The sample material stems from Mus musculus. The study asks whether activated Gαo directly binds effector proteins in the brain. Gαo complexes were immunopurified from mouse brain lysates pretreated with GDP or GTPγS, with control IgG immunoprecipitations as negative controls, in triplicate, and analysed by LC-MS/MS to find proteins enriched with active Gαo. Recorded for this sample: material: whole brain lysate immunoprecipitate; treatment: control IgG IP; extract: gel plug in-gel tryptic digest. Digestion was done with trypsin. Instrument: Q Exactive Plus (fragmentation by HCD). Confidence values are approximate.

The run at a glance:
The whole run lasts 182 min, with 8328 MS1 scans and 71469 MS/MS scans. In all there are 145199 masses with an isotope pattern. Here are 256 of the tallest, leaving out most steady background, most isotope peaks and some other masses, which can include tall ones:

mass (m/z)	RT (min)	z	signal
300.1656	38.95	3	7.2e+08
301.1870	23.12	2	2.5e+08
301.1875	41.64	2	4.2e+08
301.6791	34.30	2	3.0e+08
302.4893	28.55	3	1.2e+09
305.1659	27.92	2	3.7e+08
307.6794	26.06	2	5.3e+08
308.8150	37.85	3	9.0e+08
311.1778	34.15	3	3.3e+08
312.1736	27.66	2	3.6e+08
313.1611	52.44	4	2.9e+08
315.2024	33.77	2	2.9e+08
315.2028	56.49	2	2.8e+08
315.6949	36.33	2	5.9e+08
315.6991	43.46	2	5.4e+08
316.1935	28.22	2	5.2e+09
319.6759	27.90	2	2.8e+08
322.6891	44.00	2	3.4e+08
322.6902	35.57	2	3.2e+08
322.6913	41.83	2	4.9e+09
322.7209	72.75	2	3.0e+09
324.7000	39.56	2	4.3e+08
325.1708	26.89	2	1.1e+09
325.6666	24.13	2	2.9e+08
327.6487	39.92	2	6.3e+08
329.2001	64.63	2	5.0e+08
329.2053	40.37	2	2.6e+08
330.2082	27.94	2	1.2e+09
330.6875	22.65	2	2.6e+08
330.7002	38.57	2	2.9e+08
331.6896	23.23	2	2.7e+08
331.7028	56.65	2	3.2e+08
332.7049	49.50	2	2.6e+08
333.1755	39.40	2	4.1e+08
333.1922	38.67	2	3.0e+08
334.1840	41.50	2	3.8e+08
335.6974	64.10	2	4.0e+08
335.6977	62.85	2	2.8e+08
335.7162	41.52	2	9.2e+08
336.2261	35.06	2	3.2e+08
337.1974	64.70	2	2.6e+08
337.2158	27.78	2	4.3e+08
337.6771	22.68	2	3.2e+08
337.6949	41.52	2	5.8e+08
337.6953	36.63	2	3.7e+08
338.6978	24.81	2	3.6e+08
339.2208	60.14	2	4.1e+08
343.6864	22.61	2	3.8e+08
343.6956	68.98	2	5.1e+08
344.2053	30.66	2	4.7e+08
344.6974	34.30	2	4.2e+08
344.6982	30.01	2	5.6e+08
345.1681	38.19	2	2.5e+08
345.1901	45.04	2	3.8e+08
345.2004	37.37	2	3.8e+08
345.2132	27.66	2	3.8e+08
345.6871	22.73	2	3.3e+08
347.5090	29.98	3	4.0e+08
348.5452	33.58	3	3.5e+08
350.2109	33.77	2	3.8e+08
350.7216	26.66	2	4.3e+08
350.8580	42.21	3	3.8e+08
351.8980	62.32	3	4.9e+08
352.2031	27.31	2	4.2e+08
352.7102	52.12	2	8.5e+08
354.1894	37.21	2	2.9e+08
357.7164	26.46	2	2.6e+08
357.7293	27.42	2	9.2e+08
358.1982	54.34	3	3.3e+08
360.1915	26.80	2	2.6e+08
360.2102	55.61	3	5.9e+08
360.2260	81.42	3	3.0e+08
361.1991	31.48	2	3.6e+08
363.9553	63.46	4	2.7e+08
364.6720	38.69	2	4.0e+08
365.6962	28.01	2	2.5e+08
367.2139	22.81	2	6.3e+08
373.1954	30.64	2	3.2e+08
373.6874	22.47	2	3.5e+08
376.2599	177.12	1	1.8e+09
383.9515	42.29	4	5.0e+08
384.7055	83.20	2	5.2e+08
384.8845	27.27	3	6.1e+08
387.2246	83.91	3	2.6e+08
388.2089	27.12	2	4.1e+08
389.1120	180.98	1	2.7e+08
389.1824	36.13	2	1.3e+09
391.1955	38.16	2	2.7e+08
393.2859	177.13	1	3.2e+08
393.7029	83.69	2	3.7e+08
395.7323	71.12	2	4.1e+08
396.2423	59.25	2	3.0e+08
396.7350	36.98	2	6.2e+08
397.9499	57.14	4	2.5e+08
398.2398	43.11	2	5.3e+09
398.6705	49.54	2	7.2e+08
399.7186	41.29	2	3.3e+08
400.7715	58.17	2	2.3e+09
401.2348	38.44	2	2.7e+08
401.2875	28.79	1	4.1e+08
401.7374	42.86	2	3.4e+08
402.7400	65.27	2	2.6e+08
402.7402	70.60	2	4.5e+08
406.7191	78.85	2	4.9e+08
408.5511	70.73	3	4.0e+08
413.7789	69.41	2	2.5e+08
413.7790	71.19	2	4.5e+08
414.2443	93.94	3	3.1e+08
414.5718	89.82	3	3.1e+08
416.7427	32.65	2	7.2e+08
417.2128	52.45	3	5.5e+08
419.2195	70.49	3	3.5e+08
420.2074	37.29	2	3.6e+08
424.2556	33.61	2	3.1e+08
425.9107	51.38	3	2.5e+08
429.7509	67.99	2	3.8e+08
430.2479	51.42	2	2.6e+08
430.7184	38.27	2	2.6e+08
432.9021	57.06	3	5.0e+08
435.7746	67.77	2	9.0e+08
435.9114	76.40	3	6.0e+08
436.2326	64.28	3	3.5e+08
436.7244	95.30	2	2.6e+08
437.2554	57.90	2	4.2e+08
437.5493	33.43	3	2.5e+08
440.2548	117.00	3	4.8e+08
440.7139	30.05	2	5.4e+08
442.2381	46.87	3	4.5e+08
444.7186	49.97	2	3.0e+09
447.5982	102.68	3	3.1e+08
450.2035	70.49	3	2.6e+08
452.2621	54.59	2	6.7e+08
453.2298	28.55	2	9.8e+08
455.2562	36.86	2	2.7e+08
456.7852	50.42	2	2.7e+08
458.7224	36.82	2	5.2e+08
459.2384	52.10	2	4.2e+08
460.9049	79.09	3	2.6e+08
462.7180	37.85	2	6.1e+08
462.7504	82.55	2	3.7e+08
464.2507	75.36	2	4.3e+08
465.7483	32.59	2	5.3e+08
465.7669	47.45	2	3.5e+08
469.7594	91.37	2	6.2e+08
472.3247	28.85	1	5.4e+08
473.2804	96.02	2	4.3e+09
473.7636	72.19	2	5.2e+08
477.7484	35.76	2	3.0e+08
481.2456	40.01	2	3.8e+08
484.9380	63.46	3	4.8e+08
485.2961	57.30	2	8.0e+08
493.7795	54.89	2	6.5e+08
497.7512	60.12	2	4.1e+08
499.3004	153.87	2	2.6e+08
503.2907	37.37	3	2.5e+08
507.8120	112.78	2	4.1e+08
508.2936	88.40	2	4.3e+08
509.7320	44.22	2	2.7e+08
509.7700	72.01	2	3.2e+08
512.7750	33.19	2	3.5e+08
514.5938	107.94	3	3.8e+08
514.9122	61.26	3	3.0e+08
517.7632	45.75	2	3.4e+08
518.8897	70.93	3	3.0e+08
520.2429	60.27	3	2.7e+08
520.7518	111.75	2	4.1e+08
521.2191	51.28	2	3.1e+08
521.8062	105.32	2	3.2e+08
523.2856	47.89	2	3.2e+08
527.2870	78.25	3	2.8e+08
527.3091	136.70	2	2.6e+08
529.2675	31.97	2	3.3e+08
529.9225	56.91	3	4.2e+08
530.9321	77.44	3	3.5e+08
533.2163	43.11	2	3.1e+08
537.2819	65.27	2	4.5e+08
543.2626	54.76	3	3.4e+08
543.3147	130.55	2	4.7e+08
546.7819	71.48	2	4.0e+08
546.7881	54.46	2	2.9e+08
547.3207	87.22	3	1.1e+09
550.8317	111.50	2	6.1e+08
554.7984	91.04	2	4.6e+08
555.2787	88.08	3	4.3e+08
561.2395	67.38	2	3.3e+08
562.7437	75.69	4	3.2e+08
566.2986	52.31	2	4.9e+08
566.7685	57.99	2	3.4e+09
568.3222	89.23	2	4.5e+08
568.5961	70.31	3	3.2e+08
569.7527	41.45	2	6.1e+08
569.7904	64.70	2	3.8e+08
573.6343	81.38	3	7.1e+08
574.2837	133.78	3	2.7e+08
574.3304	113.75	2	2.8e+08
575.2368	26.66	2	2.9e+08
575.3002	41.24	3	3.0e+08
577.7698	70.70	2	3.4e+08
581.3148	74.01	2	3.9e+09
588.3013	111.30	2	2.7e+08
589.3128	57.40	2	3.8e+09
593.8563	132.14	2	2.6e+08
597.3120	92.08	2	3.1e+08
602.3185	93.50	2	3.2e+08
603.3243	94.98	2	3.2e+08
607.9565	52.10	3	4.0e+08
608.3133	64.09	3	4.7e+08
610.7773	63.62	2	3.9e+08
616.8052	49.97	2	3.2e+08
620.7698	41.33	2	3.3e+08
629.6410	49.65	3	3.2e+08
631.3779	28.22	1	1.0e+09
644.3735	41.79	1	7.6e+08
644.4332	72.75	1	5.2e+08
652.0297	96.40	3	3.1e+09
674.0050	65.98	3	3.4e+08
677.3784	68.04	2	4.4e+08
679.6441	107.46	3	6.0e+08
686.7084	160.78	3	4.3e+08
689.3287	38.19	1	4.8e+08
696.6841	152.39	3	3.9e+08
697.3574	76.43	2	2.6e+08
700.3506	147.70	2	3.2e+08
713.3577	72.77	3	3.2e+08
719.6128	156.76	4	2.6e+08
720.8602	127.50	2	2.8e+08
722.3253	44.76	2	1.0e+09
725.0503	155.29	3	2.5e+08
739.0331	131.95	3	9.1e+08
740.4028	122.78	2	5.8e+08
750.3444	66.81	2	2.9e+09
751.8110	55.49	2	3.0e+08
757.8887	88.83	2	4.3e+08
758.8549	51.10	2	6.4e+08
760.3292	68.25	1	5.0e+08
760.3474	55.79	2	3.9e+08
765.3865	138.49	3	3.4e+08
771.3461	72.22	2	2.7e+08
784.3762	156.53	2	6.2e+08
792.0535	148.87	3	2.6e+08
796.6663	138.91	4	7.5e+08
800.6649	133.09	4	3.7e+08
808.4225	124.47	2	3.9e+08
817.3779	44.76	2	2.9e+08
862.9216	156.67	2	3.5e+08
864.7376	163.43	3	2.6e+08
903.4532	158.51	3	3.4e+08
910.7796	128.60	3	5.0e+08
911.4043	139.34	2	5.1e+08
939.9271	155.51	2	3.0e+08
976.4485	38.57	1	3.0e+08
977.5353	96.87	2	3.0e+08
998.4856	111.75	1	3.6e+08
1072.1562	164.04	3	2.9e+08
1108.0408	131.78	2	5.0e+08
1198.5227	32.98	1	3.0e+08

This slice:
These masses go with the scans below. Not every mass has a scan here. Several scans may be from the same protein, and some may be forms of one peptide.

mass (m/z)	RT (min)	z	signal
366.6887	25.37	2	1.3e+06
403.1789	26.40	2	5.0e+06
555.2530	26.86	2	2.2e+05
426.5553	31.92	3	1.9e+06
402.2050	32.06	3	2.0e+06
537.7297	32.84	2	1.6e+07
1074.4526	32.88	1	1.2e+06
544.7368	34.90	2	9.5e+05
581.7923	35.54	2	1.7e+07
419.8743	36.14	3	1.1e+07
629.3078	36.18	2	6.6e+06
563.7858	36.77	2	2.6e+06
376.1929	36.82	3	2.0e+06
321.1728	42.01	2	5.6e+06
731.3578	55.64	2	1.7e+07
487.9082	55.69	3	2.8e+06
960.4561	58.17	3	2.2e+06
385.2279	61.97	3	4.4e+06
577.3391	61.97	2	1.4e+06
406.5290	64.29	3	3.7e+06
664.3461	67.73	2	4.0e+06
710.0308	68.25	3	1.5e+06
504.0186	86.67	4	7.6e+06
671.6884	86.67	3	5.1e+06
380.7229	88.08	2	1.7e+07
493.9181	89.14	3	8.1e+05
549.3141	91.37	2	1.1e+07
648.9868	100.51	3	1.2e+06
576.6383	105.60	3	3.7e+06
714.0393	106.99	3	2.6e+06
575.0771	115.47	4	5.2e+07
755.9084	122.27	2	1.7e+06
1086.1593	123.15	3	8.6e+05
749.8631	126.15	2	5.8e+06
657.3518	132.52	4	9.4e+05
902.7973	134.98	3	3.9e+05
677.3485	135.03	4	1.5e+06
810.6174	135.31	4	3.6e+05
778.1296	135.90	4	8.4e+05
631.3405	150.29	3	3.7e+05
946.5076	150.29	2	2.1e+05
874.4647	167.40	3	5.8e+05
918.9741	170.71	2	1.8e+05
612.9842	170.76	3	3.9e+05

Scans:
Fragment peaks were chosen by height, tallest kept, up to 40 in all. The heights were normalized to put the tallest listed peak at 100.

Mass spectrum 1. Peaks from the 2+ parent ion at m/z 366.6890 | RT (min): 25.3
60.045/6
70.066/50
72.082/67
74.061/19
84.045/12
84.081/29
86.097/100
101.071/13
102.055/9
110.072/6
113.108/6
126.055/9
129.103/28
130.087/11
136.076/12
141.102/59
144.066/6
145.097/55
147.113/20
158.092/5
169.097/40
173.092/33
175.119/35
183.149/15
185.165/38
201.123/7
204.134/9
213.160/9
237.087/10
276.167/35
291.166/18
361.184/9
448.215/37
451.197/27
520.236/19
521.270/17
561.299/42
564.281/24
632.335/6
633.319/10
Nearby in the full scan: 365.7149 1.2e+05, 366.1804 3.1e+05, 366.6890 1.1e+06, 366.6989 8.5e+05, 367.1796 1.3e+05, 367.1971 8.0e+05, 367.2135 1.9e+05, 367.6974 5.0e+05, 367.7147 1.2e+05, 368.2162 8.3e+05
Fragment assignments:
147.113 → y1 +K
204.134 → y2 +G
291.166 → y3 +S
451.197 → y4 +C[Carbamidomethyl]
564.281 → y5 +I
169.097 → b2 +[Delta:H(2)C(2)]-AA
129.103 → y1-H2O
130.087 → y1-NH3
70.066 → a1
141.102 → a2
60.045 → Imm-S
84.081 → Imm-K-NH3
86.097 → Imm-L/I
Suggested sequence: [Delta:H(2)C(2)]-AAIC[Carbamidomethyl]SGK
How sure: 85%
Other contenders: none close

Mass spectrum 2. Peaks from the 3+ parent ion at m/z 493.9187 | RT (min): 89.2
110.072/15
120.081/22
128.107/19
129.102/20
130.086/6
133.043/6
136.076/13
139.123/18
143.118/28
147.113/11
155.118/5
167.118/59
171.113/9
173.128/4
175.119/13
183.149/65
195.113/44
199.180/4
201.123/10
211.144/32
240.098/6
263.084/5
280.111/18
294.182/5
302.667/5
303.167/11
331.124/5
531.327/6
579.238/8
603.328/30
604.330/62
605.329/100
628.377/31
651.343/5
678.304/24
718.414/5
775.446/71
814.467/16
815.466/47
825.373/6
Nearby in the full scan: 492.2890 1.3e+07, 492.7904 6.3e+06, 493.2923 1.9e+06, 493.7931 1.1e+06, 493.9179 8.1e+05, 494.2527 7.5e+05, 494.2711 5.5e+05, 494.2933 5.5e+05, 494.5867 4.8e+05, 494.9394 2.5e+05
Fragment assignments: no assignments
Suggested sequence: no reliable match

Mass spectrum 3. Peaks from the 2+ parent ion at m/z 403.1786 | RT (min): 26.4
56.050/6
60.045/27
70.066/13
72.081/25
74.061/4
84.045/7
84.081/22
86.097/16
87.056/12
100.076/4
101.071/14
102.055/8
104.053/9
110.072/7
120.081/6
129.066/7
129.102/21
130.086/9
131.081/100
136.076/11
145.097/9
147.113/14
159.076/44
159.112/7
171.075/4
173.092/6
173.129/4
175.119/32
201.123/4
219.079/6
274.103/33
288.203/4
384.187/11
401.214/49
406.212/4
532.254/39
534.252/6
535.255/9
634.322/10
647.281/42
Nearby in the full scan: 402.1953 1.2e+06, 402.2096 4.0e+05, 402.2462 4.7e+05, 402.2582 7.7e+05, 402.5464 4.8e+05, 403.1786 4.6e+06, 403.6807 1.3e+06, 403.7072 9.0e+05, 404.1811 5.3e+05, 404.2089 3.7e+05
Fragment assignments:
175.119 → y1 +R
401.214 → y3 +PE
532.254 → y4 +M
647.281 → y5 +D
159.076 → b2 +SA
274.103 → b3 +D
384.187 → y3-NH3
60.045 → a1
131.081 → a2
70.066 → Imm-P
84.045 → Imm-E-H2O
102.055 → Imm-E
104.053 → Imm-M
Suggested sequence: SADMPER
How sure: 98%
Other contenders: none close

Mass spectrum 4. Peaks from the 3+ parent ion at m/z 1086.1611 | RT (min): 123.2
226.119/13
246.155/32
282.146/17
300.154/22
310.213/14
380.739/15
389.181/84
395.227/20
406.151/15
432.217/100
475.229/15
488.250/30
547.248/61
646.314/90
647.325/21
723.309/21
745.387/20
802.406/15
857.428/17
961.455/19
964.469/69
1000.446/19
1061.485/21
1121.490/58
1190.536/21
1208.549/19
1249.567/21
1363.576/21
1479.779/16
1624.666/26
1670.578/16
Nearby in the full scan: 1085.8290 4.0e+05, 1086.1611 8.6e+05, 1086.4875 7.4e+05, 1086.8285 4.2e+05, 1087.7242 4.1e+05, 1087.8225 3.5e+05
Fragment assignments:
246.155 → y2 +AR
432.217 → y4 +GE
547.248 → y5 +D
646.314 → y6 +V
745.387 → y7 +V
961.455 → y9 +TD
1121.490 → y10 +C[Carbamidomethyl]
1249.567 → y11 +Q
1363.576 → y12 +N
1624.666 → y14 +NM[Oxidation]
723.309 → b6
226.119 → int PQ
300.154 → int ALD
Suggested sequence: YALDEMPTTLPQGTINM[Oxidation]NQC[Carbamidomethyl]TDVVDGEAR with an M+1 precursor
How sure: 85%
Other contenders: none close

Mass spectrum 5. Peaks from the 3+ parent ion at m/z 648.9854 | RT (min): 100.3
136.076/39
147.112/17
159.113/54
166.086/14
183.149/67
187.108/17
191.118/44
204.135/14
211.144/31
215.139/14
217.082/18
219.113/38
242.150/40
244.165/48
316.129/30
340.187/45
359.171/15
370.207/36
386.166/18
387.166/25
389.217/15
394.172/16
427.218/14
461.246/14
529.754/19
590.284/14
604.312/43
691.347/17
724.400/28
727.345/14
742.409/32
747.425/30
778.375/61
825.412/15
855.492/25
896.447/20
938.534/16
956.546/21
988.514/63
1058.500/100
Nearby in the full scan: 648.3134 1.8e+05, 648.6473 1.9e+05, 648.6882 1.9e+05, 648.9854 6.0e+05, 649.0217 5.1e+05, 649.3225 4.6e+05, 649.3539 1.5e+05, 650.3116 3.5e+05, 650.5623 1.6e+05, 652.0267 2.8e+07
Fragment assignments:
461.246 → y5
590.284 → y6 +E
727.345 → y7 +H
1058.500 → y10 +PAY
529.754 → y10++
219.113 → b2 +FA
191.118 → a2
340.187 → int PLE
427.218 → int ESPL
136.076 → Imm-Y
Suggested sequence: FAESPLEIPAYHEGASAR
How sure: 90%
Other contenders: none close

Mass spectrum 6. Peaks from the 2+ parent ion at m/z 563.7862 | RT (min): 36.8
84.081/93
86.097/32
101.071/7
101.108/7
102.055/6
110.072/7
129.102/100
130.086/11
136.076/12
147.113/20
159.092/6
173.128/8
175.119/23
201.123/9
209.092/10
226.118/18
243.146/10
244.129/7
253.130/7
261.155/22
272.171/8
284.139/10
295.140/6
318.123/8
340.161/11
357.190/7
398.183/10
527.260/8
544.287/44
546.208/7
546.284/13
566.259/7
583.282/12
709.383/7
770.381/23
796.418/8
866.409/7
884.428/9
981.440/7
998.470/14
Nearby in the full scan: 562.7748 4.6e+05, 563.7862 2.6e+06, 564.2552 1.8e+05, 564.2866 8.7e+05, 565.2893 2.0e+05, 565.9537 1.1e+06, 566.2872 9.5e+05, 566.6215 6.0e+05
Fragment assignments:
147.113 → y1 +K
261.155 → y2 +N
544.287 → y4 +PW
770.381 → y6 +PE
884.428 → y7 +N
998.470 → y8 +N
243.146 → b2 +KN
357.190 → b3 +N
583.282 → b5 +PE
866.409 → b7 +PW
129.102 → y1-H2O
130.086 → y1-NH3
244.129 → y2-NH3
527.260 → y4-NH3
981.440 → y8-NH3
226.118 → b2-NH3
340.161 → b3-NH3
566.259 → b5-NH3
101.108 → a1
398.183 → int PWN
84.081 → Imm-K-NH3
102.055 → Imm-E
159.092 → Imm-W
Suggested sequence: KNNPEPWNK
How sure: 99%
Other contenders: none close

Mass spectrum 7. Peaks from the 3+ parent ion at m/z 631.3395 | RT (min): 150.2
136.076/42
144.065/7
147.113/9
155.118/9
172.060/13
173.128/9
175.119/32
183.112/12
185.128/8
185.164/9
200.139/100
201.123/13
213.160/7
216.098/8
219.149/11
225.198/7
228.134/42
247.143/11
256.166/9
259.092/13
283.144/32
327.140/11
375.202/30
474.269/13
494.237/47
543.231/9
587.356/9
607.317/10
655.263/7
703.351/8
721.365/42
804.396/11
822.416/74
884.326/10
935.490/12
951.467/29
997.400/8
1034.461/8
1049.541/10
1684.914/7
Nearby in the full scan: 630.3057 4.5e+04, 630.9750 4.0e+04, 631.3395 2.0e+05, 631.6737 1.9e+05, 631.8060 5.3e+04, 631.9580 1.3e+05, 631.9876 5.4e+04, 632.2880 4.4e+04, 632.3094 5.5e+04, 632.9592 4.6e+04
Fragment assignments:
175.119 → y1 +R
494.237 → y4 +TMS
607.317 → y5 +I
721.365 → y6 +N
822.416 → y7 +T
935.490 → y8 +L
1049.541 → y9 +N
228.134 → b2 +NI
375.202 → b3 +F
474.269 → b4 +V
587.356 → b5 +L
703.351 → y6-H2O
804.396 → y7-H2O
200.139 → a2
185.164 → int VL-CO
213.160 → int VL
216.098 → int TN
219.149 → int FV-CO
247.143 → int FV
Suggested sequence: NIFVLQQNLTNITMSR
How sure: 99%
Other contenders: none close

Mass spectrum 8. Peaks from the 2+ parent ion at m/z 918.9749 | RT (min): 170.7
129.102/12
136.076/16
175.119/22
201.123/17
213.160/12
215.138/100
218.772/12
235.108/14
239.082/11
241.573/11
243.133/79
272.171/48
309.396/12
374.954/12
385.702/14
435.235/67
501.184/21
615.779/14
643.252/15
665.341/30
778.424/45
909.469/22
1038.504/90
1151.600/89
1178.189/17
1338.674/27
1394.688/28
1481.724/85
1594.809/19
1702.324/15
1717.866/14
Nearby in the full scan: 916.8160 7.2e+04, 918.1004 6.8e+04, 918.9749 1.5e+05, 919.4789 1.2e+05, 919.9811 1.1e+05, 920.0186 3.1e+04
Fragment assignments:
175.119 → y1 +R
272.171 → y2 +P
435.235 → y3 +Y
665.341 → y5 +MV
778.424 → y6 +L
909.469 → y7 +M
1038.504 → y8 +E
1151.600 → y9 +L
1394.688 → y11 +GW
1481.724 → y12 +S
1594.809 → y13 +I
243.133 → b2 +EI
215.138 → a2
201.123 → int IS
136.076 → Imm-Y
Suggested sequence: EIISGWLEMLMVYPR
How sure: 99%
Other contenders: none close

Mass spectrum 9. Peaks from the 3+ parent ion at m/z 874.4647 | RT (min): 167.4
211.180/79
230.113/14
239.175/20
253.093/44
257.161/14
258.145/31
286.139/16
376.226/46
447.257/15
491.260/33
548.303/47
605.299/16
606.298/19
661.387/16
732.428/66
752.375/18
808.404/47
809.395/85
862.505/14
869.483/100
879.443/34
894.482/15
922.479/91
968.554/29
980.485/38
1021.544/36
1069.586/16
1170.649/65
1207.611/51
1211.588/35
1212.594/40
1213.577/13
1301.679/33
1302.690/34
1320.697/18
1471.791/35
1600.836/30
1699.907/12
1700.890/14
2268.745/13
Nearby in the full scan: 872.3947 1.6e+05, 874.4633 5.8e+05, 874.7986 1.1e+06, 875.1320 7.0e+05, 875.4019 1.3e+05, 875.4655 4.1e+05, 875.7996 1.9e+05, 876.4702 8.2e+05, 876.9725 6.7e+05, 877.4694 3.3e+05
Fragment assignments:
447.257 → y4
548.303 → y5 +T
661.387 → y6 +I
732.428 → y7 +A
869.483 → y8 +H
968.554 → y9 +V
1170.649 → y11 +TT
1301.679 → y12 +M
1471.791 → y14 +GL
1600.836 → y15 +E
1699.907 → y16 +V
239.175 → b2 +[Delta:H(2)C(2)]-VI
491.260 → b4 +HD
605.299 → b5 +N
752.375 → b6 +F
809.395 → b7 +G
922.479 → b8 +I
1021.544 → b9 +V
1207.611 → b11 +EG
1320.697 → b12 +L
257.161 → y2-H2O
258.145 → y2-NH3
1302.690 → b12-H2O
211.180 → a2
894.482 → a8
230.113 → int TQ
253.093 → int HD
286.139 → int VEG
Suggested sequence: [Delta:H(2)C(2)]-VIHDNFGIVEGLMTTVHAITATQK
How sure: 85%
Other contenders: none close

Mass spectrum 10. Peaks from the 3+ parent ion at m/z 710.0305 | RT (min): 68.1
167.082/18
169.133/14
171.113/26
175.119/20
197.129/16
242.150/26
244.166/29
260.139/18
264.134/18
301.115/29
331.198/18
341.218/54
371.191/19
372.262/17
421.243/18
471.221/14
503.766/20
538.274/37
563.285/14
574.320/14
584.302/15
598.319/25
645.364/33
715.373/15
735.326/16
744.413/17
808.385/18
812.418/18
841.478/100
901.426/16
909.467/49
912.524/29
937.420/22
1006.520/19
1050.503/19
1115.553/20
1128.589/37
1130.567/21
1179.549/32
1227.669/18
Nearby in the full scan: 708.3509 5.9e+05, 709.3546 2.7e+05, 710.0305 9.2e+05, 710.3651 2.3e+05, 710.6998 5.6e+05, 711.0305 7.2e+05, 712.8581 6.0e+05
Fragment assignments:
244.166 → y2 +PK
372.262 → y3 +K
574.320 → y5 +SD
645.364 → y6 +A
841.478 → y8 +PV
421.243 → y8++
912.524 → y9 +A
1128.589 → y11 +SE
1227.669 → y12 +V
171.113 → b2 +VA
471.221 → b5 +DGQ
584.302 → b6 +I
901.426 → b9 +STE
301.115 → int DGQ
598.319 → int PVASDK
Suggested sequence: VADGQISTEVSEAPVASDKPK
How sure: 99%
Other contenders: none close

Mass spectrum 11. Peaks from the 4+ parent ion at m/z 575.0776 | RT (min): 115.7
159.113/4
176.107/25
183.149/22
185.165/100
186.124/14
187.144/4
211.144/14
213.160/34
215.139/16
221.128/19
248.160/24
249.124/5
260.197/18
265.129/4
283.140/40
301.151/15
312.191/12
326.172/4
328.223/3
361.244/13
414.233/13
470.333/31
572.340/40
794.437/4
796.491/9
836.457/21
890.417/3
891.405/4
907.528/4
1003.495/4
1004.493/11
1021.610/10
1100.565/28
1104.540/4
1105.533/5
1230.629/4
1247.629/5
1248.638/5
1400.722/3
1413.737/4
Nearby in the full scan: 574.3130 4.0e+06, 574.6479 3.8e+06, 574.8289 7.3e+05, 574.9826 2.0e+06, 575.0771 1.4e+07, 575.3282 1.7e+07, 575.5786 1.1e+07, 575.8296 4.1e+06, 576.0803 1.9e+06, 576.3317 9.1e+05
Fragment assignments:
260.197 → y2 +IK
572.340 → y5 +PTN
1100.565 → y9
1247.629 → y10 +F
836.457 → y14++
213.160 → b2 +LV
185.165 → a2
183.149 → int PI-CO
186.124 → int GK
187.144 → int IT-CO
211.144 → int PI
215.139 → int IT
301.151 → int N[Deamidated]GK
312.191 → int PIT
328.223 → int ITI
414.233 → int IN[Deamidated]GK
1248.638 → y10 isotope
Suggested sequence: LVIN[Deamidated]GKPITIFQERDPTNIK
How sure: 40%
Other contenders: none close

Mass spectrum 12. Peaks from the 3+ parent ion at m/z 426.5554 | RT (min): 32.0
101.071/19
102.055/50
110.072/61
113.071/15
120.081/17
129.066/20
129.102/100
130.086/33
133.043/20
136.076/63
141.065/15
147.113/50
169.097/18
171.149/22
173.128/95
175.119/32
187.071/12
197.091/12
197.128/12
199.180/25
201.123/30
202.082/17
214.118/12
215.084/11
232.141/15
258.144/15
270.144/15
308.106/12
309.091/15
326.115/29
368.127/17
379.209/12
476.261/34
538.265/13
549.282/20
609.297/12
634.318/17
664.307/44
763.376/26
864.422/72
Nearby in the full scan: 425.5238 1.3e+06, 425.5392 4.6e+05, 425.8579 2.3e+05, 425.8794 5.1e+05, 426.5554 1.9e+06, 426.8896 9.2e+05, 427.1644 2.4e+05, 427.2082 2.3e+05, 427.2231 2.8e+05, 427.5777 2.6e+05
Fragment assignments:
147.113 → y1 +K
549.282 → y4 +NC[Carbamidomethyl]K
664.307 → y5 +D
763.376 → y6 +V
864.422 → y7 +T
214.118 → b2 +VN
129.102 → y1-H2O
130.086 → y1-NH3
197.091 → b2-NH3
133.043 → Imm-C(cam)
Suggested sequence: VNSITVDNC[Carbamidomethyl]KK
How sure: 99%
Other contenders: none close

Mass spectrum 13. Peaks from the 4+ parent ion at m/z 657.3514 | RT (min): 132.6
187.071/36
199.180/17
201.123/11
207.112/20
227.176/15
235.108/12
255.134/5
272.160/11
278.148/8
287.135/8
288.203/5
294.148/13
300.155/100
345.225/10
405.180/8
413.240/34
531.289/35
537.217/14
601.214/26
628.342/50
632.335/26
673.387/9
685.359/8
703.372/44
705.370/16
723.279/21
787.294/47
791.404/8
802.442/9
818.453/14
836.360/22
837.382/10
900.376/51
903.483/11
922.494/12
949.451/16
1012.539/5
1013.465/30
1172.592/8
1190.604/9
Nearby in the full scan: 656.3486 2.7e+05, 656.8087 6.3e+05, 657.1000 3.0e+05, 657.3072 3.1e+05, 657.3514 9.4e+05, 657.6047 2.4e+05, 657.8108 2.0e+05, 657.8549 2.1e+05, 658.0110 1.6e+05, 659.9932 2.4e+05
Fragment assignments:
288.203 → y2 +LR
345.225 → y3 +G
531.289 → y5 +GE
632.335 → y6 +T
703.372 → y7 +A
802.442 → y8 +V
903.483 → y9 +T
1190.604 → y12 +ASE
201.123 → b2 +SI
685.359 → y7-H2O
1172.592 → y12-H2O
705.370 → b7-H2O
818.453 → b8-H2O
272.160 → int LGT
287.135 → int TNA
300.155 → int EGL
Suggested sequence: SIHNLGTILTTNAVASETVATGEGLR with an M+1 precursor
How sure: 85%
Other contenders: none close

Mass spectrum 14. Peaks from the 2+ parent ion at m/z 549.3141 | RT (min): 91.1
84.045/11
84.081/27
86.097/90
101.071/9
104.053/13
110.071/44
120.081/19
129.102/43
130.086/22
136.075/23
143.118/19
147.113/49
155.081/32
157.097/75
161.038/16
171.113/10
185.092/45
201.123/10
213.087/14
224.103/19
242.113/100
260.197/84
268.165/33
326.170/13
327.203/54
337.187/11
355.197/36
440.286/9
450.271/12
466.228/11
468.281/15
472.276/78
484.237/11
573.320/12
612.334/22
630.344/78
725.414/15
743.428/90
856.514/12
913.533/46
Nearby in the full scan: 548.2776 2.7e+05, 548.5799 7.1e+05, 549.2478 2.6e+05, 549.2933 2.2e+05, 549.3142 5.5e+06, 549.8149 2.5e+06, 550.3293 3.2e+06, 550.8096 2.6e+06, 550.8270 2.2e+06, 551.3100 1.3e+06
Fragment assignments:
147.113 → y1 +K
260.197 → y2 +L
472.276 → y4 +PD
573.320 → y5 +T
630.344 → y6 +G
743.428 → y7 +L
856.514 → y8 +L
913.533 → y9 +G
185.092 → b2 +SP
242.113 → b3 +G
355.197 → b4 +L
468.281 → b5 +L
129.102 → y1-H2O
130.086 → y1-NH3
612.334 → y6-H2O
725.414 → y7-H2O
224.103 → b3-H2O
337.187 → b4-H2O
450.271 → b5-H2O
157.097 → a2
327.203 → a4
440.286 → a5
143.118 → int GL-CO
155.081 → int PG
171.113 → int GL
213.087 → int PD
268.165 → int PGL
326.170 → int PDL
84.081 → Imm-K-NH3
86.097 → Imm-L/I
Suggested sequence: SPGLLGTPDLK
How sure: 99%
Other contenders: none close

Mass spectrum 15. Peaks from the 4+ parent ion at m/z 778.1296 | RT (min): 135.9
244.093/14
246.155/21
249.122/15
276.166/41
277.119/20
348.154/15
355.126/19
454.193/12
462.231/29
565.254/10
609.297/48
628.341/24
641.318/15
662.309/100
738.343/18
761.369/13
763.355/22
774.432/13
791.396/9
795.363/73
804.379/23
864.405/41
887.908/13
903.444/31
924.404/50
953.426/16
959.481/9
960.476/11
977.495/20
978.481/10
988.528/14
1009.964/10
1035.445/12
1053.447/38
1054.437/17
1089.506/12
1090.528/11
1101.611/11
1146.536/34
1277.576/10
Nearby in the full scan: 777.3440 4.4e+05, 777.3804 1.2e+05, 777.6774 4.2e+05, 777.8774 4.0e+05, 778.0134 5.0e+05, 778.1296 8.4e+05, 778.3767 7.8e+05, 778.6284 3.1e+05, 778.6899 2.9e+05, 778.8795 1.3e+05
Fragment assignments:
276.166 → y2 +TR
565.254 → y5 +SSD
662.309 → y6 +P
763.355 → y7 +T
864.405 → y8 +T
977.495 → y9 +L
277.119 → b2 +FE
348.154 → b3 +A
887.908 → b15++
953.426 → b16++ +M
1009.964 → b17++ +L
959.481 → y9-H2O
960.476 → y9-NH3
249.122 → a2
Suggested sequence: FEALDIEKAEHM[Oxidation]ETNMLILTTPSSDTR with an M+1 precursor
How sure: 75%
Other contenders: FEALDIEKAEHMETNM[Oxidation]LILTTPSSDTR with an M+1 precursor, probability 10%
The fragments leave the site open.

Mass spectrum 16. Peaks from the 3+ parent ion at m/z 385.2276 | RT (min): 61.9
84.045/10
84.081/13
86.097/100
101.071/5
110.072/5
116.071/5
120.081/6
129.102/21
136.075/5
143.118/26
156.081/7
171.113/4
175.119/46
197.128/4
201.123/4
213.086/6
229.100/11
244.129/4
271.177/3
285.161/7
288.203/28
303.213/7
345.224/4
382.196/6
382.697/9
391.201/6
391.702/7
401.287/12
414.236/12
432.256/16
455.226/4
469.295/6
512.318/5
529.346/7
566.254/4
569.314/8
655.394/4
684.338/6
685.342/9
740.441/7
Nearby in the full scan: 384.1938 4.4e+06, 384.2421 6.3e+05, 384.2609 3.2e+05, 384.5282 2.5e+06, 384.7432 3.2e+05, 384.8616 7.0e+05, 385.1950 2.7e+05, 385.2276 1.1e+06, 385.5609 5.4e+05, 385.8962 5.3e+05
Fragment assignments:
175.119 → y1 +R
288.203 → y2 +I
401.287 → y3 +L
529.346 → y4 +Q
740.441 → y6 +PN
171.113 → b2 +GL
414.236 → b4 +KD
271.177 → y2-NH3
512.318 → y4-NH3
143.118 → a2
213.086 → int DP
244.129 → int KD
455.226 → int KDPN
84.045 → Imm-Q-NH3
84.081 → Imm-K-NH3
86.097 → Imm-L/I
101.071 → Imm-Q
Suggested sequence: GLKDPNQLIR
How sure: 99%
Other contenders: none close

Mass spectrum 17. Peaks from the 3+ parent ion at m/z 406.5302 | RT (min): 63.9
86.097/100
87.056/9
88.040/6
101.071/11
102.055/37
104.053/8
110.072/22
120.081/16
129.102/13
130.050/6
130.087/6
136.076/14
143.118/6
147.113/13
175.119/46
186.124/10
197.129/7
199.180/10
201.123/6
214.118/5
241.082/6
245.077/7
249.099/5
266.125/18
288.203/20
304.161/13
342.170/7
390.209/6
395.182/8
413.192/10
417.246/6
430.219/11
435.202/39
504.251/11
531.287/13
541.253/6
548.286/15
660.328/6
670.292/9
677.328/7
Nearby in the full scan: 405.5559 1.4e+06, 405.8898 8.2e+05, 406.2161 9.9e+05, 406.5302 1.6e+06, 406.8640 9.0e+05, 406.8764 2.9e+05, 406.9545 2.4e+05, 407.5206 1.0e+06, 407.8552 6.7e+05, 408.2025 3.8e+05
Fragment assignments:
175.119 → y1 +R
304.161 → y2 +E
435.202 → y3 +M
548.286 → y4 +L
677.328 → y5 +E
266.125 → b2 +HQ
413.192 → b3 +F
541.253 → b4 +Q
670.292 → b5 +E
249.099 → b2-NH3
395.182 → b3-H2O
86.097 → Imm-L/I
101.071 → Imm-Q
102.055 → Imm-E
104.053 → Imm-M
110.072 → Imm-H
120.081 → Imm-F
Suggested sequence: HQFQELMER
How sure: 99%
Other contenders: none close

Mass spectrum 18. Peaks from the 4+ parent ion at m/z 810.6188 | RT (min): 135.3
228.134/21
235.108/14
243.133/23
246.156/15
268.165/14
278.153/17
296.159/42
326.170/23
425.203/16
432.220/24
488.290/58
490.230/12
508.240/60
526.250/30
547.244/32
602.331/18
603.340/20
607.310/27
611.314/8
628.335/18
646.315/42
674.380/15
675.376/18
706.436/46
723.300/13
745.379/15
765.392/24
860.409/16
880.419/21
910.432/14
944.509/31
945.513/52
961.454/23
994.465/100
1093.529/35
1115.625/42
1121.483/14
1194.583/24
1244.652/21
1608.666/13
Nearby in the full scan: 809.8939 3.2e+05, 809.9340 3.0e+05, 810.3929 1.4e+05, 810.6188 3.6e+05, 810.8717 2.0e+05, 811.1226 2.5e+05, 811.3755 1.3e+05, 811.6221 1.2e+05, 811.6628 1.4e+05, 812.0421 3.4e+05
Fragment assignments:
246.156 → y2 +AR
432.220 → y4 +GE
547.244 → y5 +D
646.315 → y6 +V
745.379 → y7 +V
860.409 → y8 +D
961.454 → y9 +T
1121.483 → y10 +C[Carbamidomethyl]
1608.666 → y14
235.108 → b2 +YA
723.300 → b6
611.314 → int PQGTIN
Suggested sequence: YALDEMPTTLPQGTINMNQC[Carbamidomethyl]TDVVDGEAR
How sure: 90%
Other contenders: none close

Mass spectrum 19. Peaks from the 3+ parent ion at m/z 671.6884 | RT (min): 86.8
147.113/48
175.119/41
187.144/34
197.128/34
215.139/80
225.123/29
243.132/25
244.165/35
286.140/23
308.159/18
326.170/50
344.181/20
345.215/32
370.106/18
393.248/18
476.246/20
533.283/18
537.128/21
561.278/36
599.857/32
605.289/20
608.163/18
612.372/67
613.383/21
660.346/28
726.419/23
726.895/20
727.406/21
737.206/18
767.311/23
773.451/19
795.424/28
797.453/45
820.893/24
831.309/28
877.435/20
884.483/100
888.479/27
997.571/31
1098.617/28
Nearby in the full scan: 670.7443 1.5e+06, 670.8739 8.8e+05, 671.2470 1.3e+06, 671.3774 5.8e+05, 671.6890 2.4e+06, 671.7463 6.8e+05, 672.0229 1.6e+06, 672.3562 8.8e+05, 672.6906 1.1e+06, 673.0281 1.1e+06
Fragment assignments:
147.113 → y1 +K
187.144 → y3++ +LI
773.451 → y6 +ERD
888.479 → y7 +D
726.895 → y12++
795.424 → y13++ +H
225.123 → b2 +[Gln->pyro-Glu]-QL
561.278 → b5 +AQH
660.346 → b6 +V
820.893 → b14++
877.435 → b15++ +L
197.128 → a2
533.283 → a5
Suggested sequence: [Gln->pyro-Glu]-QLAQHVQSLHDERDLIK
How sure: 99%
Other contenders: none close

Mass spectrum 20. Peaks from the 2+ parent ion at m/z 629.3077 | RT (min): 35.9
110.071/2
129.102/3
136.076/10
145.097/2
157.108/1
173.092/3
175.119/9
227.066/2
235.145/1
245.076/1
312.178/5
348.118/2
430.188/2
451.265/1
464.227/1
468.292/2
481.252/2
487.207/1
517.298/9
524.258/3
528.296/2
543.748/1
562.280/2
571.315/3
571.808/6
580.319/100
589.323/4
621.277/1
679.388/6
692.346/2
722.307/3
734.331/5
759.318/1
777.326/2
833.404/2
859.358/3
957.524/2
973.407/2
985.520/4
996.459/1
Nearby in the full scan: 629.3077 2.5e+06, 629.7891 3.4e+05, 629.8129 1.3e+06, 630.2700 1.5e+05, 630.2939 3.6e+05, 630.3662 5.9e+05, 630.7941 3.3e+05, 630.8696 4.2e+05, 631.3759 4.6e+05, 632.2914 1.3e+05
Fragment assignments:
175.119 → y1 +R
312.178 → y2 +H
524.258 → y4 +PD
157.108 → y1-H2O
621.277 → y5-H2O
110.071 → Imm-H
136.076 → Imm-Y
Suggested sequence: KPYVMDPDHR
How sure: 90%
Other contenders: none close

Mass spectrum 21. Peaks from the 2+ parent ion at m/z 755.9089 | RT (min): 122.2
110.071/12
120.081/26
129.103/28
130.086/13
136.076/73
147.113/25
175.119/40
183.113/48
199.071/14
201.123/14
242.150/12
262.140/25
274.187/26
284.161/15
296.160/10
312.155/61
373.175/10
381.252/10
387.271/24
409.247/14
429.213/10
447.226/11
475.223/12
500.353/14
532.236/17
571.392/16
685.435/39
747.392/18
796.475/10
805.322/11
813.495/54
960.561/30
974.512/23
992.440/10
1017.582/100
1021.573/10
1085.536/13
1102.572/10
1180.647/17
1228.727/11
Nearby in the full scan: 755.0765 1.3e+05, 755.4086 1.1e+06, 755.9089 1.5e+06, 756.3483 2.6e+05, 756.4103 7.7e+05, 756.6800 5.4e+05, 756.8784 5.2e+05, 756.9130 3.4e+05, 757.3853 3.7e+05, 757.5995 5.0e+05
Fragment assignments:
147.113 → y1 +K
262.140 → y2 +D
747.392 → y6
974.512 → y8 +NL
1102.572 → y9 +Q
296.160 → b3 +[Gln->pyro-Glu]-QAL
409.247 → b4 +L
1021.573 → b9
129.103 → y1-H2O
130.086 → y1-NH3
373.175 → y3-H2O
1085.536 → y9-NH3
381.252 → a4
Suggested sequence: [Gln->pyro-Glu]-QALLQNLKEVEDK
How sure: 99%
Other contenders: none close

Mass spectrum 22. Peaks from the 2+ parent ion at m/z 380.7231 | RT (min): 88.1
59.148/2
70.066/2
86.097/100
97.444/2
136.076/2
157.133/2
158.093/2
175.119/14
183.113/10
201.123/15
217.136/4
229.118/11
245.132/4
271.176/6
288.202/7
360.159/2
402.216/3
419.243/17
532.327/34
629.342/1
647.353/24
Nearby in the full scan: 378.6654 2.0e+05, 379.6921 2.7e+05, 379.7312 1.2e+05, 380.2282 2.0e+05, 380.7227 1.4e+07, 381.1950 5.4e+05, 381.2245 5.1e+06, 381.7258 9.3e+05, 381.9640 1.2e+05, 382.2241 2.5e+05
Fragment assignments: no assignments
Suggested sequence: no peptide assigned

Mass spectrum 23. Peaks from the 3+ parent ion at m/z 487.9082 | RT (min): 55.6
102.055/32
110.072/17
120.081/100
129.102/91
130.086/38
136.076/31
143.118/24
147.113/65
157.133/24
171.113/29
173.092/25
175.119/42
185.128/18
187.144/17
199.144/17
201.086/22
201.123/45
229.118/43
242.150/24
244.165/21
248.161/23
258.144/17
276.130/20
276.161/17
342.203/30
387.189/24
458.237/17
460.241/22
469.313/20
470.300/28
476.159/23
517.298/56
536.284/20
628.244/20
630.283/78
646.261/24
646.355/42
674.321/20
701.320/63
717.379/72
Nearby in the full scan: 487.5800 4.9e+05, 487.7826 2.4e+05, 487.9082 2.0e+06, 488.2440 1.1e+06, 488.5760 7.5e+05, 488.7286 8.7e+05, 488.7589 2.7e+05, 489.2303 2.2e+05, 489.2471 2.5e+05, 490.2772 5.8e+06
Fragment assignments:
147.113 → y1 +K
517.298 → y4 +LQE
717.379 → y6 +AE
171.113 → b2 +VA
646.261 → b7
129.102 → y1-H2O
130.086 → y1-NH3
258.144 → y2-H2O
387.189 → y3-NH3
143.118 → a2
244.165 → a3
102.055 → Imm-E
Suggested sequence: VATSDGDVAELQEK
How sure: 90%
Other contenders: none close

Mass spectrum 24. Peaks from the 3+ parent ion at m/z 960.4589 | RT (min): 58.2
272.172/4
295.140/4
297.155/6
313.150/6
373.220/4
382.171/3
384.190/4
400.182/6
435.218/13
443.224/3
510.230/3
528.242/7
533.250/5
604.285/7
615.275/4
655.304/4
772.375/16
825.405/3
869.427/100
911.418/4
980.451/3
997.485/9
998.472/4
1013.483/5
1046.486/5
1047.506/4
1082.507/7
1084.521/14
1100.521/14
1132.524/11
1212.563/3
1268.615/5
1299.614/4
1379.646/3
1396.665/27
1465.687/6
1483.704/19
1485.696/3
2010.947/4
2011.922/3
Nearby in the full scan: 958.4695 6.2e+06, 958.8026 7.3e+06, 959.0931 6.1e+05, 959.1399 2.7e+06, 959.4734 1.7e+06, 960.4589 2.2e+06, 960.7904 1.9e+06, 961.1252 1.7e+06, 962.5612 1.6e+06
Fragment assignments:
272.172 → y2 +PR
373.220 → y3 +T
533.250 → y4 +C[Carbamidomethyl]
604.285 → y5 +A
772.375 → y7 +PA
869.427 → y8 +P
435.218 → y8++
997.485 → y9 +Q
1084.521 → y10 +S
1212.563 → y11 +Q
1299.614 → y12 +S
443.224 → b4
655.304 → b6 +PD
1013.483 → b10
1100.521 → b11 +S
1268.615 → b13 +PA
1396.665 → b14 +Q
1483.704 → b15 +S
2010.947 → b20
980.451 → y9-NH3
297.155 → b3-H2O
1082.507 → b11-H2O
1379.646 → b14-NH3
1465.687 → b15-H2O
295.140 → int QSP-H2O
313.150 → int QSP
384.190 → int SPAQ
400.182 → int QSPS
528.242 → int PSQSQ
Suggested sequence: AKDQPDGTSLSPAQSPSQSQPPAAC[Carbamidomethyl]TPR
How sure: 99%
Other contenders: none close

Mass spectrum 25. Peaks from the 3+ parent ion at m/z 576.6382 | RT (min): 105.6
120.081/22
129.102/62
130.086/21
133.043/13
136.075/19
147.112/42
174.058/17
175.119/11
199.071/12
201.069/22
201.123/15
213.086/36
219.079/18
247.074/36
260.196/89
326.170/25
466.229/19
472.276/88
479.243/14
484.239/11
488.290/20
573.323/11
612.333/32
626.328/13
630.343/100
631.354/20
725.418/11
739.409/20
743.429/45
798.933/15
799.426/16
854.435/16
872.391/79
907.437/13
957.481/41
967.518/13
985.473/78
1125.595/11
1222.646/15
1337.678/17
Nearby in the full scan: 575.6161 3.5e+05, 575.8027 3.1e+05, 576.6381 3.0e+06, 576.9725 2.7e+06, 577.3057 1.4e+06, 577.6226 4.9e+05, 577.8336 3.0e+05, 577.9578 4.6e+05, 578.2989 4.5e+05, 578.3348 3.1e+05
Against scan 14, this peptide measures about 630.28 Da heavier. Shared peaks include scan 14's y1, y2, y4, y5, y6 and y7. Moved by the same mass: that scan's b3 to 872.391 (b8 here), b4 to 985.473 (b9 here).
Fragment assignments:
147.112 → y1 +K
260.196 → y2 +L
472.276 → y4 +PD
573.323 → y5 +T
630.343 → y6 +G
743.429 → y7 +L
798.933 → y15++
247.074 → b2 +MD
872.391 → b8
985.473 → b9 +L
129.102 → y1-H2O
130.086 → y1-NH3
612.333 → y6-H2O
725.418 → y7-H2O
484.239 → b9-H2O++
219.079 → a2
957.481 → a9
213.086 → int PD
326.170 → int PDL
Suggested sequence: MDIDRSPGLLGTPDLK
How sure: 99%
Other contenders: none close

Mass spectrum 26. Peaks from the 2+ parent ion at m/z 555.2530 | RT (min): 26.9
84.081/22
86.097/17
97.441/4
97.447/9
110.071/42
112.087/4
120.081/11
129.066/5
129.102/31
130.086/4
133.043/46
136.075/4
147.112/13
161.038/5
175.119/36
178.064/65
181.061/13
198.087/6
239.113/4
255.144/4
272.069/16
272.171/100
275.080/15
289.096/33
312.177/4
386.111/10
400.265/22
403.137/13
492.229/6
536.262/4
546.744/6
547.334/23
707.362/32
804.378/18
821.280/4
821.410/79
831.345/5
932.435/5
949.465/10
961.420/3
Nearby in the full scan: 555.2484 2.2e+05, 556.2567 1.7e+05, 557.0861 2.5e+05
Fragment assignments:
175.119 → y1 +R
272.171 → y2 +P
400.265 → y3 +K
547.334 → y4 +F
707.362 → y5 +C[Carbamidomethyl]
821.410 → y6 +N
949.465 → y7 +Q
289.096 → b2 +C[Carbamidomethyl]Q
403.137 → b3 +N
255.144 → y2-NH3
804.378 → y6-NH3
932.435 → y7-NH3
272.069 → b2-NH3
386.111 → b3-NH3
133.043 → a1
546.744 → p-NH3++
275.080 → int NC[Carbamidomethyl]
84.081 → Imm-K-NH3
112.087 → Imm-R-NH3
120.081 → Imm-F
Suggested sequence: C[Carbamidomethyl]QNC[Carbamidomethyl]FKPR
How sure: 99%
Other contenders: none close

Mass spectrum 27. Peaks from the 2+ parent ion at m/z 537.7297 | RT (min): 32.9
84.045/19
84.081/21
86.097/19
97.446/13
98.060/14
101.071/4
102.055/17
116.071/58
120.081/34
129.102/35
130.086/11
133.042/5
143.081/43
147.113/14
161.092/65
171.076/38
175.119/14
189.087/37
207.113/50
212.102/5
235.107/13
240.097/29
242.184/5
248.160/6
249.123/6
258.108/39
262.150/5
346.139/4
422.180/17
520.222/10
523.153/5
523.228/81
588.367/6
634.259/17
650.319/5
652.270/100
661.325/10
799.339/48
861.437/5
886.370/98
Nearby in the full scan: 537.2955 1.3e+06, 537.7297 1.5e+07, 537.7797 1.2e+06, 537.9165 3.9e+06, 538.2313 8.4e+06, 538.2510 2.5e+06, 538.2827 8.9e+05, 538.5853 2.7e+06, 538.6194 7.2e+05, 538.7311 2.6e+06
Fragment assignments:
175.119 → y1 +R
262.150 → y2 +S
422.180 → y3 +C[Carbamidomethyl]
523.228 → y4 +T
652.270 → y5 +E
799.339 → y6 +F
886.370 → y7 +S
189.087 → b2 +ST
634.259 → y5-H2O
171.076 → b2-H2O
258.108 → b3-H2O
161.092 → a2
207.113 → int SF-CO
235.107 → int SF
84.045 → Imm-E-H2O
102.055 → Imm-E
120.081 → Imm-F
133.042 → Imm-C(cam)
Suggested sequence: STSFETC[Carbamidomethyl]SR
How sure: 99%
Other contenders: none close

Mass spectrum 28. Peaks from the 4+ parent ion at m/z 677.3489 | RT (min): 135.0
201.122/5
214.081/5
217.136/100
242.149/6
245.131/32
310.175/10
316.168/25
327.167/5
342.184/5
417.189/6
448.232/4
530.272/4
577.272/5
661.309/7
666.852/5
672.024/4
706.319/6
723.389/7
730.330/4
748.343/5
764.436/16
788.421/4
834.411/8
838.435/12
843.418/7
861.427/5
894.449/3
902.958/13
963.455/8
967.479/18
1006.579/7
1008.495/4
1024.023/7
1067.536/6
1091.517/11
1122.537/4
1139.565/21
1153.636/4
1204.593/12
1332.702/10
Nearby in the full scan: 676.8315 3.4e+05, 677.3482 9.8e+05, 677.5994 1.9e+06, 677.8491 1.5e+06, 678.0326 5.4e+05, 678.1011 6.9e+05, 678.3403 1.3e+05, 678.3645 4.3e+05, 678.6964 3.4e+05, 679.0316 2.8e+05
Fragment assignments:
448.232 → y3 +C[Carbamidomethyl]LR
577.272 → y4 +E
706.319 → y5 +E
834.411 → y6 +K
963.455 → y7 +E
1091.517 → y8 +Q
1204.593 → y9 +L
1332.702 → y10 +K
666.852 → y10++
723.389 → y11++ +I
838.435 → y13++ +TE
902.958 → y14++ +E
967.479 → y15++ +E
1024.023 → y16++ +L
1067.536 → y17++ +S
1139.565 → y19++ +GS
245.131 → b2 +MI
316.168 → b3 +A
894.449 → y14-NH3++
217.136 → a2
201.122 → int SL
242.149 → int LQ
Suggested sequence: MIALGSSLEETEIKLQEKEEC[Carbamidomethyl]LR
How sure: 99%
Other contenders: none close

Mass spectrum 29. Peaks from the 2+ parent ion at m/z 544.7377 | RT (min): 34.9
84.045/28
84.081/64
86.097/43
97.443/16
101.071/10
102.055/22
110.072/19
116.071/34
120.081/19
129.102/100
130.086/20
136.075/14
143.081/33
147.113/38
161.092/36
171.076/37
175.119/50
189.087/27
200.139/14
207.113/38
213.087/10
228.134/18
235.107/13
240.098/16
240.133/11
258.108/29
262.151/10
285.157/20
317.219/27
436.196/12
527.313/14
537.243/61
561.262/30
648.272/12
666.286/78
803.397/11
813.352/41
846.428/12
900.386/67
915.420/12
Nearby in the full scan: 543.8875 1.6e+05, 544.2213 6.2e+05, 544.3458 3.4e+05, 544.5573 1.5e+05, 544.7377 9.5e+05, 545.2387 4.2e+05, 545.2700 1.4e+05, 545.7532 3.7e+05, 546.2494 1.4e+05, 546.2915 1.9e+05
Relative to scan 27, the neutral mass is about 14.02 Da heavier. Recurring here: scan 27's b2, y1 and y2. Shifted by that mass: that scan's y3 to 436.196, y4 to 537.243, y5 to 666.286, y6 to 813.352, y7 to 900.386.
Fragment assignments:
175.119 → y1 +R
262.151 → y2 +S
436.196 → y3 +C[Propionamide]
537.243 → y4 +T
666.286 → y5 +E
813.352 → y6 +F
900.386 → y7 +S
189.087 → b2 +ST
648.272 → y5-H2O
171.076 → b2-H2O
258.108 → b3-H2O
161.092 → a2
207.113 → int SF-CO
235.107 → int SF
84.045 → Imm-E-H2O
102.055 → Imm-E
120.081 → Imm-F
Suggested sequence: STSFETC[Propionamide]SR
How sure: 90%
Other contenders: none close

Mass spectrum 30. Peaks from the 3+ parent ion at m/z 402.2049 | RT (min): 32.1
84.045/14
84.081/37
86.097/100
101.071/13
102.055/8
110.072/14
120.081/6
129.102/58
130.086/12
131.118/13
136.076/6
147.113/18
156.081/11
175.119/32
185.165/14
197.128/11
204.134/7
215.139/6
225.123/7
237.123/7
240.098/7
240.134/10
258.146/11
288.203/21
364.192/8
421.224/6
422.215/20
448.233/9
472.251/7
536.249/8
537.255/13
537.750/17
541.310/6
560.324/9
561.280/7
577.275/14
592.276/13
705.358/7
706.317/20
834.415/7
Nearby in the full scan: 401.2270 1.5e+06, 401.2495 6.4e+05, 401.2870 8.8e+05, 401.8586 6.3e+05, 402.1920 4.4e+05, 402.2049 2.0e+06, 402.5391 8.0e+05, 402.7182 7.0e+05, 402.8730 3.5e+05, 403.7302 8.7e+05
Compared with scan 28, this peptide measures about 1501.77 Da lighter. Shared peaks include scan 28's y3, y4, y5 and y6.
Fragment assignments:
175.119 → y1 +R
288.203 → y2 +L
448.233 → y3 +C[Carbamidomethyl]
577.275 → y4 +E
706.317 → y5 +E
834.415 → y6 +K
537.255 → y8-H2O++
537.750 → y8-NH3++
225.123 → b2-NH3
84.045 → Imm-E-H2O
84.081 → Imm-K-NH3
86.097 → Imm-L/I
101.071 → Imm-Q
102.055 → Imm-E
Suggested sequence: LQEKEEC[Carbamidomethyl]LR
How sure: 99%
Other contenders: none close

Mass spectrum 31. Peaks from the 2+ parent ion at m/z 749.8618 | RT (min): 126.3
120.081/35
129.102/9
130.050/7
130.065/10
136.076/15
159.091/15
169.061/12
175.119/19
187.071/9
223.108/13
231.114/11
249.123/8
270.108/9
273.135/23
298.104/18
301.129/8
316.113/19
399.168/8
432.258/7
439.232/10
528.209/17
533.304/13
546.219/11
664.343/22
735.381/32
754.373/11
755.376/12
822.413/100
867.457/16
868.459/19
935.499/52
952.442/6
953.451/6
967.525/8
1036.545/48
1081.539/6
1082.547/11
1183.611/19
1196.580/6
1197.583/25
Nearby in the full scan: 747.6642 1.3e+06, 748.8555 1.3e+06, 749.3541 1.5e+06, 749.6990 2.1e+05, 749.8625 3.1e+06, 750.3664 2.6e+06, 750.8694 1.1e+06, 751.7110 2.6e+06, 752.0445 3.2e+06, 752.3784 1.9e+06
Fragment assignments:
175.119 → y1 +R
432.258 → y4 +SGI
533.304 → y5 +T
664.343 → y6 +M
735.381 → y7 +A
822.413 → y8 +S
935.499 → y9 +L
1036.545 → y10 +T
1183.611 → y11 +F
187.071 → b2 +EG
316.113 → b3 +E
169.061 → b2-H2O
298.104 → b3-H2O
546.219 → b5-H2O
231.114 → int FT-H2O
249.123 → int FT
120.081 → Imm-F
Suggested sequence: EGEFTLSAMTSGIR
How sure: 99%
Other contenders: none close

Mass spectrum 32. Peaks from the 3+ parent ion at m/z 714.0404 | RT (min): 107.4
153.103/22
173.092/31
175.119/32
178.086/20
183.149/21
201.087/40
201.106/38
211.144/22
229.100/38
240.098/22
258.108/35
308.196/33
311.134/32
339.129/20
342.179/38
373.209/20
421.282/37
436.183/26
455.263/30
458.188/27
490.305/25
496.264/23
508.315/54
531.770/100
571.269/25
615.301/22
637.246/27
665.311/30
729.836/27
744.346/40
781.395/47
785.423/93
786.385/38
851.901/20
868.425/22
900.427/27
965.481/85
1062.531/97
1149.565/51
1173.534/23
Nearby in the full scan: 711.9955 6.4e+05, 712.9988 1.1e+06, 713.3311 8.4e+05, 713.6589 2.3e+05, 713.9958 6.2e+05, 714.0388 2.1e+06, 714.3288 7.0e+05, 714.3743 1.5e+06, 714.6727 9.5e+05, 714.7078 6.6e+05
Fragment assignments:
175.119 → y1 +R
496.264 → y4 +PHS
781.395 → y7 +PST
868.425 → y8 +S
965.481 → y9 +P
1062.531 → y10 +P
531.770 → y10++
1149.565 → y11 +S
785.423 → y15++
201.087 → b2 +AE
458.188 → b4 +EQ
571.269 → b5 +L
173.092 → a2
183.149 → int LP-CO
211.144 → int LP
240.098 → int EQ-H2O
258.108 → int EQ
308.196 → int LPP
421.282 → int LPPL
508.315 → int PPLLS
Suggested sequence: AEEQLPPLLSPPSPSTPHSR
How sure: 99%
Other contenders: none close

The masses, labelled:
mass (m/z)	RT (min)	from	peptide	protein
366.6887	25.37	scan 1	[Delta:H(2)C(2)]-AAIC[Carbamidomethyl]SGK	Gapdh
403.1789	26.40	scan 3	SADMPER	Mprip
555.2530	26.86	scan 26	C[Carbamidomethyl]QNC[Carbamidomethyl]FKPR	Mprip
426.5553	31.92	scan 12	VNSITVDNC[Carbamidomethyl]KK	Cap2
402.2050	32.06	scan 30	LQEKEEC[Carbamidomethyl]LR	Mprip
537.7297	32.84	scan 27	STSFETC[Carbamidomethyl]SR	Mprip
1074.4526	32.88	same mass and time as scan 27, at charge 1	STSFETC[Carbamidomethyl]SR	Mprip
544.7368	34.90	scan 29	STSFETC[Propionamide]SR	Mprip
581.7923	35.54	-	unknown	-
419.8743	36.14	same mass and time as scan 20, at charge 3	KPYVMDPDHR	Ap3b2
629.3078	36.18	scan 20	KPYVMDPDHR	Ap3b2
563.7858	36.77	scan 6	KNNPEPWNK	Ndufa4
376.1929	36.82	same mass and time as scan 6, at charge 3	KNNPEPWNK	Ndufa4
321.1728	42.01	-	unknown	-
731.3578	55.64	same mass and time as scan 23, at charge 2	VATSDGDVAELQEK	Mprip
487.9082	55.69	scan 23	VATSDGDVAELQEK	Mprip
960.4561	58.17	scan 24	AKDQPDGTSLSPAQSPSQSQPPAAC[Carbamidomethyl]TPR	Mprip
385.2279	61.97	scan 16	GLKDPNQLIR	Ap3b2
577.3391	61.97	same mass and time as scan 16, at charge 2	GLKDPNQLIR	Ap3b2
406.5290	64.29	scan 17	HQFQELMER	Mprip
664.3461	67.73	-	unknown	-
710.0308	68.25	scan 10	VADGQISTEVSEAPVASDKPK	Slc6a1
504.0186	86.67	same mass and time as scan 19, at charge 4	[Gln->pyro-Glu]-QLAQHVQSLHDERDLIK	Mprip
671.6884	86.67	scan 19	[Gln->pyro-Glu]-QLAQHVQSLHDERDLIK	Mprip
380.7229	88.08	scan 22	unknown	-
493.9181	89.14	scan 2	unknown	-
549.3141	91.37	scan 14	SPGLLGTPDLK	Mprip
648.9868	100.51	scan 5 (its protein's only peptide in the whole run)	FAESPLEIPAYHEGASAR	Dzank1 (rests on one peptide)
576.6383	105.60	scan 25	MDIDRSPGLLGTPDLK	Mprip
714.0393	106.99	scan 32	AEEQLPPLLSPPSPSTPHSR	Mprip
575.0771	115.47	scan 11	LVIN[Deamidated]GKPITIFQERDPTNIK (only a guess)	Gapdh, if the peptide is right
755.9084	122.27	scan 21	[Gln->pyro-Glu]-QALLQNLKEVEDK	Mprip
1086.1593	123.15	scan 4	YALDEMPTTLPQGTINM[Oxidation]NQC[Carbamidomethyl]TDVVDGEAR with an M+1 precursor	Mprip
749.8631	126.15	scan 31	EGEFTLSAMTSGIR	Mprip
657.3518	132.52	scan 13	SIHNLGTILTTNAVASETVATGEGLR with an M+1 precursor	Trim2
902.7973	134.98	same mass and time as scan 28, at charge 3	MIALGSSLEETEIKLQEKEEC[Carbamidomethyl]LR	Mprip
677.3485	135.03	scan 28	MIALGSSLEETEIKLQEKEEC[Carbamidomethyl]LR	Mprip
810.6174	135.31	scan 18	YALDEMPTTLPQGTINMNQC[Carbamidomethyl]TDVVDGEAR	Mprip
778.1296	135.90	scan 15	FEALDIEKAEHM[Oxidation]ETNMLILTTPSSDTR with an M+1 precursor (site uncertain)	Mprip
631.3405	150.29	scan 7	NIFVLQQNLTNITMSR	Exoc4
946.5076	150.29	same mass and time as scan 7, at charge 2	NIFVLQQNLTNITMSR	Exoc4
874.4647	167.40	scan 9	[Delta:H(2)C(2)]-VIHDNFGIVEGLMTTVHAITATQK	Gapdh
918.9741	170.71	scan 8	EIISGWLEMLMVYPR	Mprip
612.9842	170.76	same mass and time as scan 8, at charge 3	EIISGWLEMLMVYPR	Mprip

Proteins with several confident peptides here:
- Scans 1 and 9: 2 peptides of Glyceraldehyde-3-phosphate dehydrogenase (Gapdh, P16858). These scans cover residues 19-25 and 161-184 of its 333 residues. Scan 11 may belong here too.
- Scans 3, 4, 8, 14, 15, 17, 18, 19, 21, 23, 24, 25, 26, 27, 28, 29, 30, 31 and 32: 17 peptides of Myosin phosphatase Rho-interacting protein (Mprip, Q5SWZ5). These scans cover residues 22-29, 84-112, 136-150, 211-238, 280-299, 307-333, 421-434, 464-472, 576-591, 879-891, 940-979, 1040-1062 and 1135-1141 of its 2269 residues.
- Scans 16 and 20: 2 peptides of AP-3 complex subunit beta-2 (Ap3b2, Q9JME5). These scans cover residues 118-127 and 294-303 of its 1082 residues.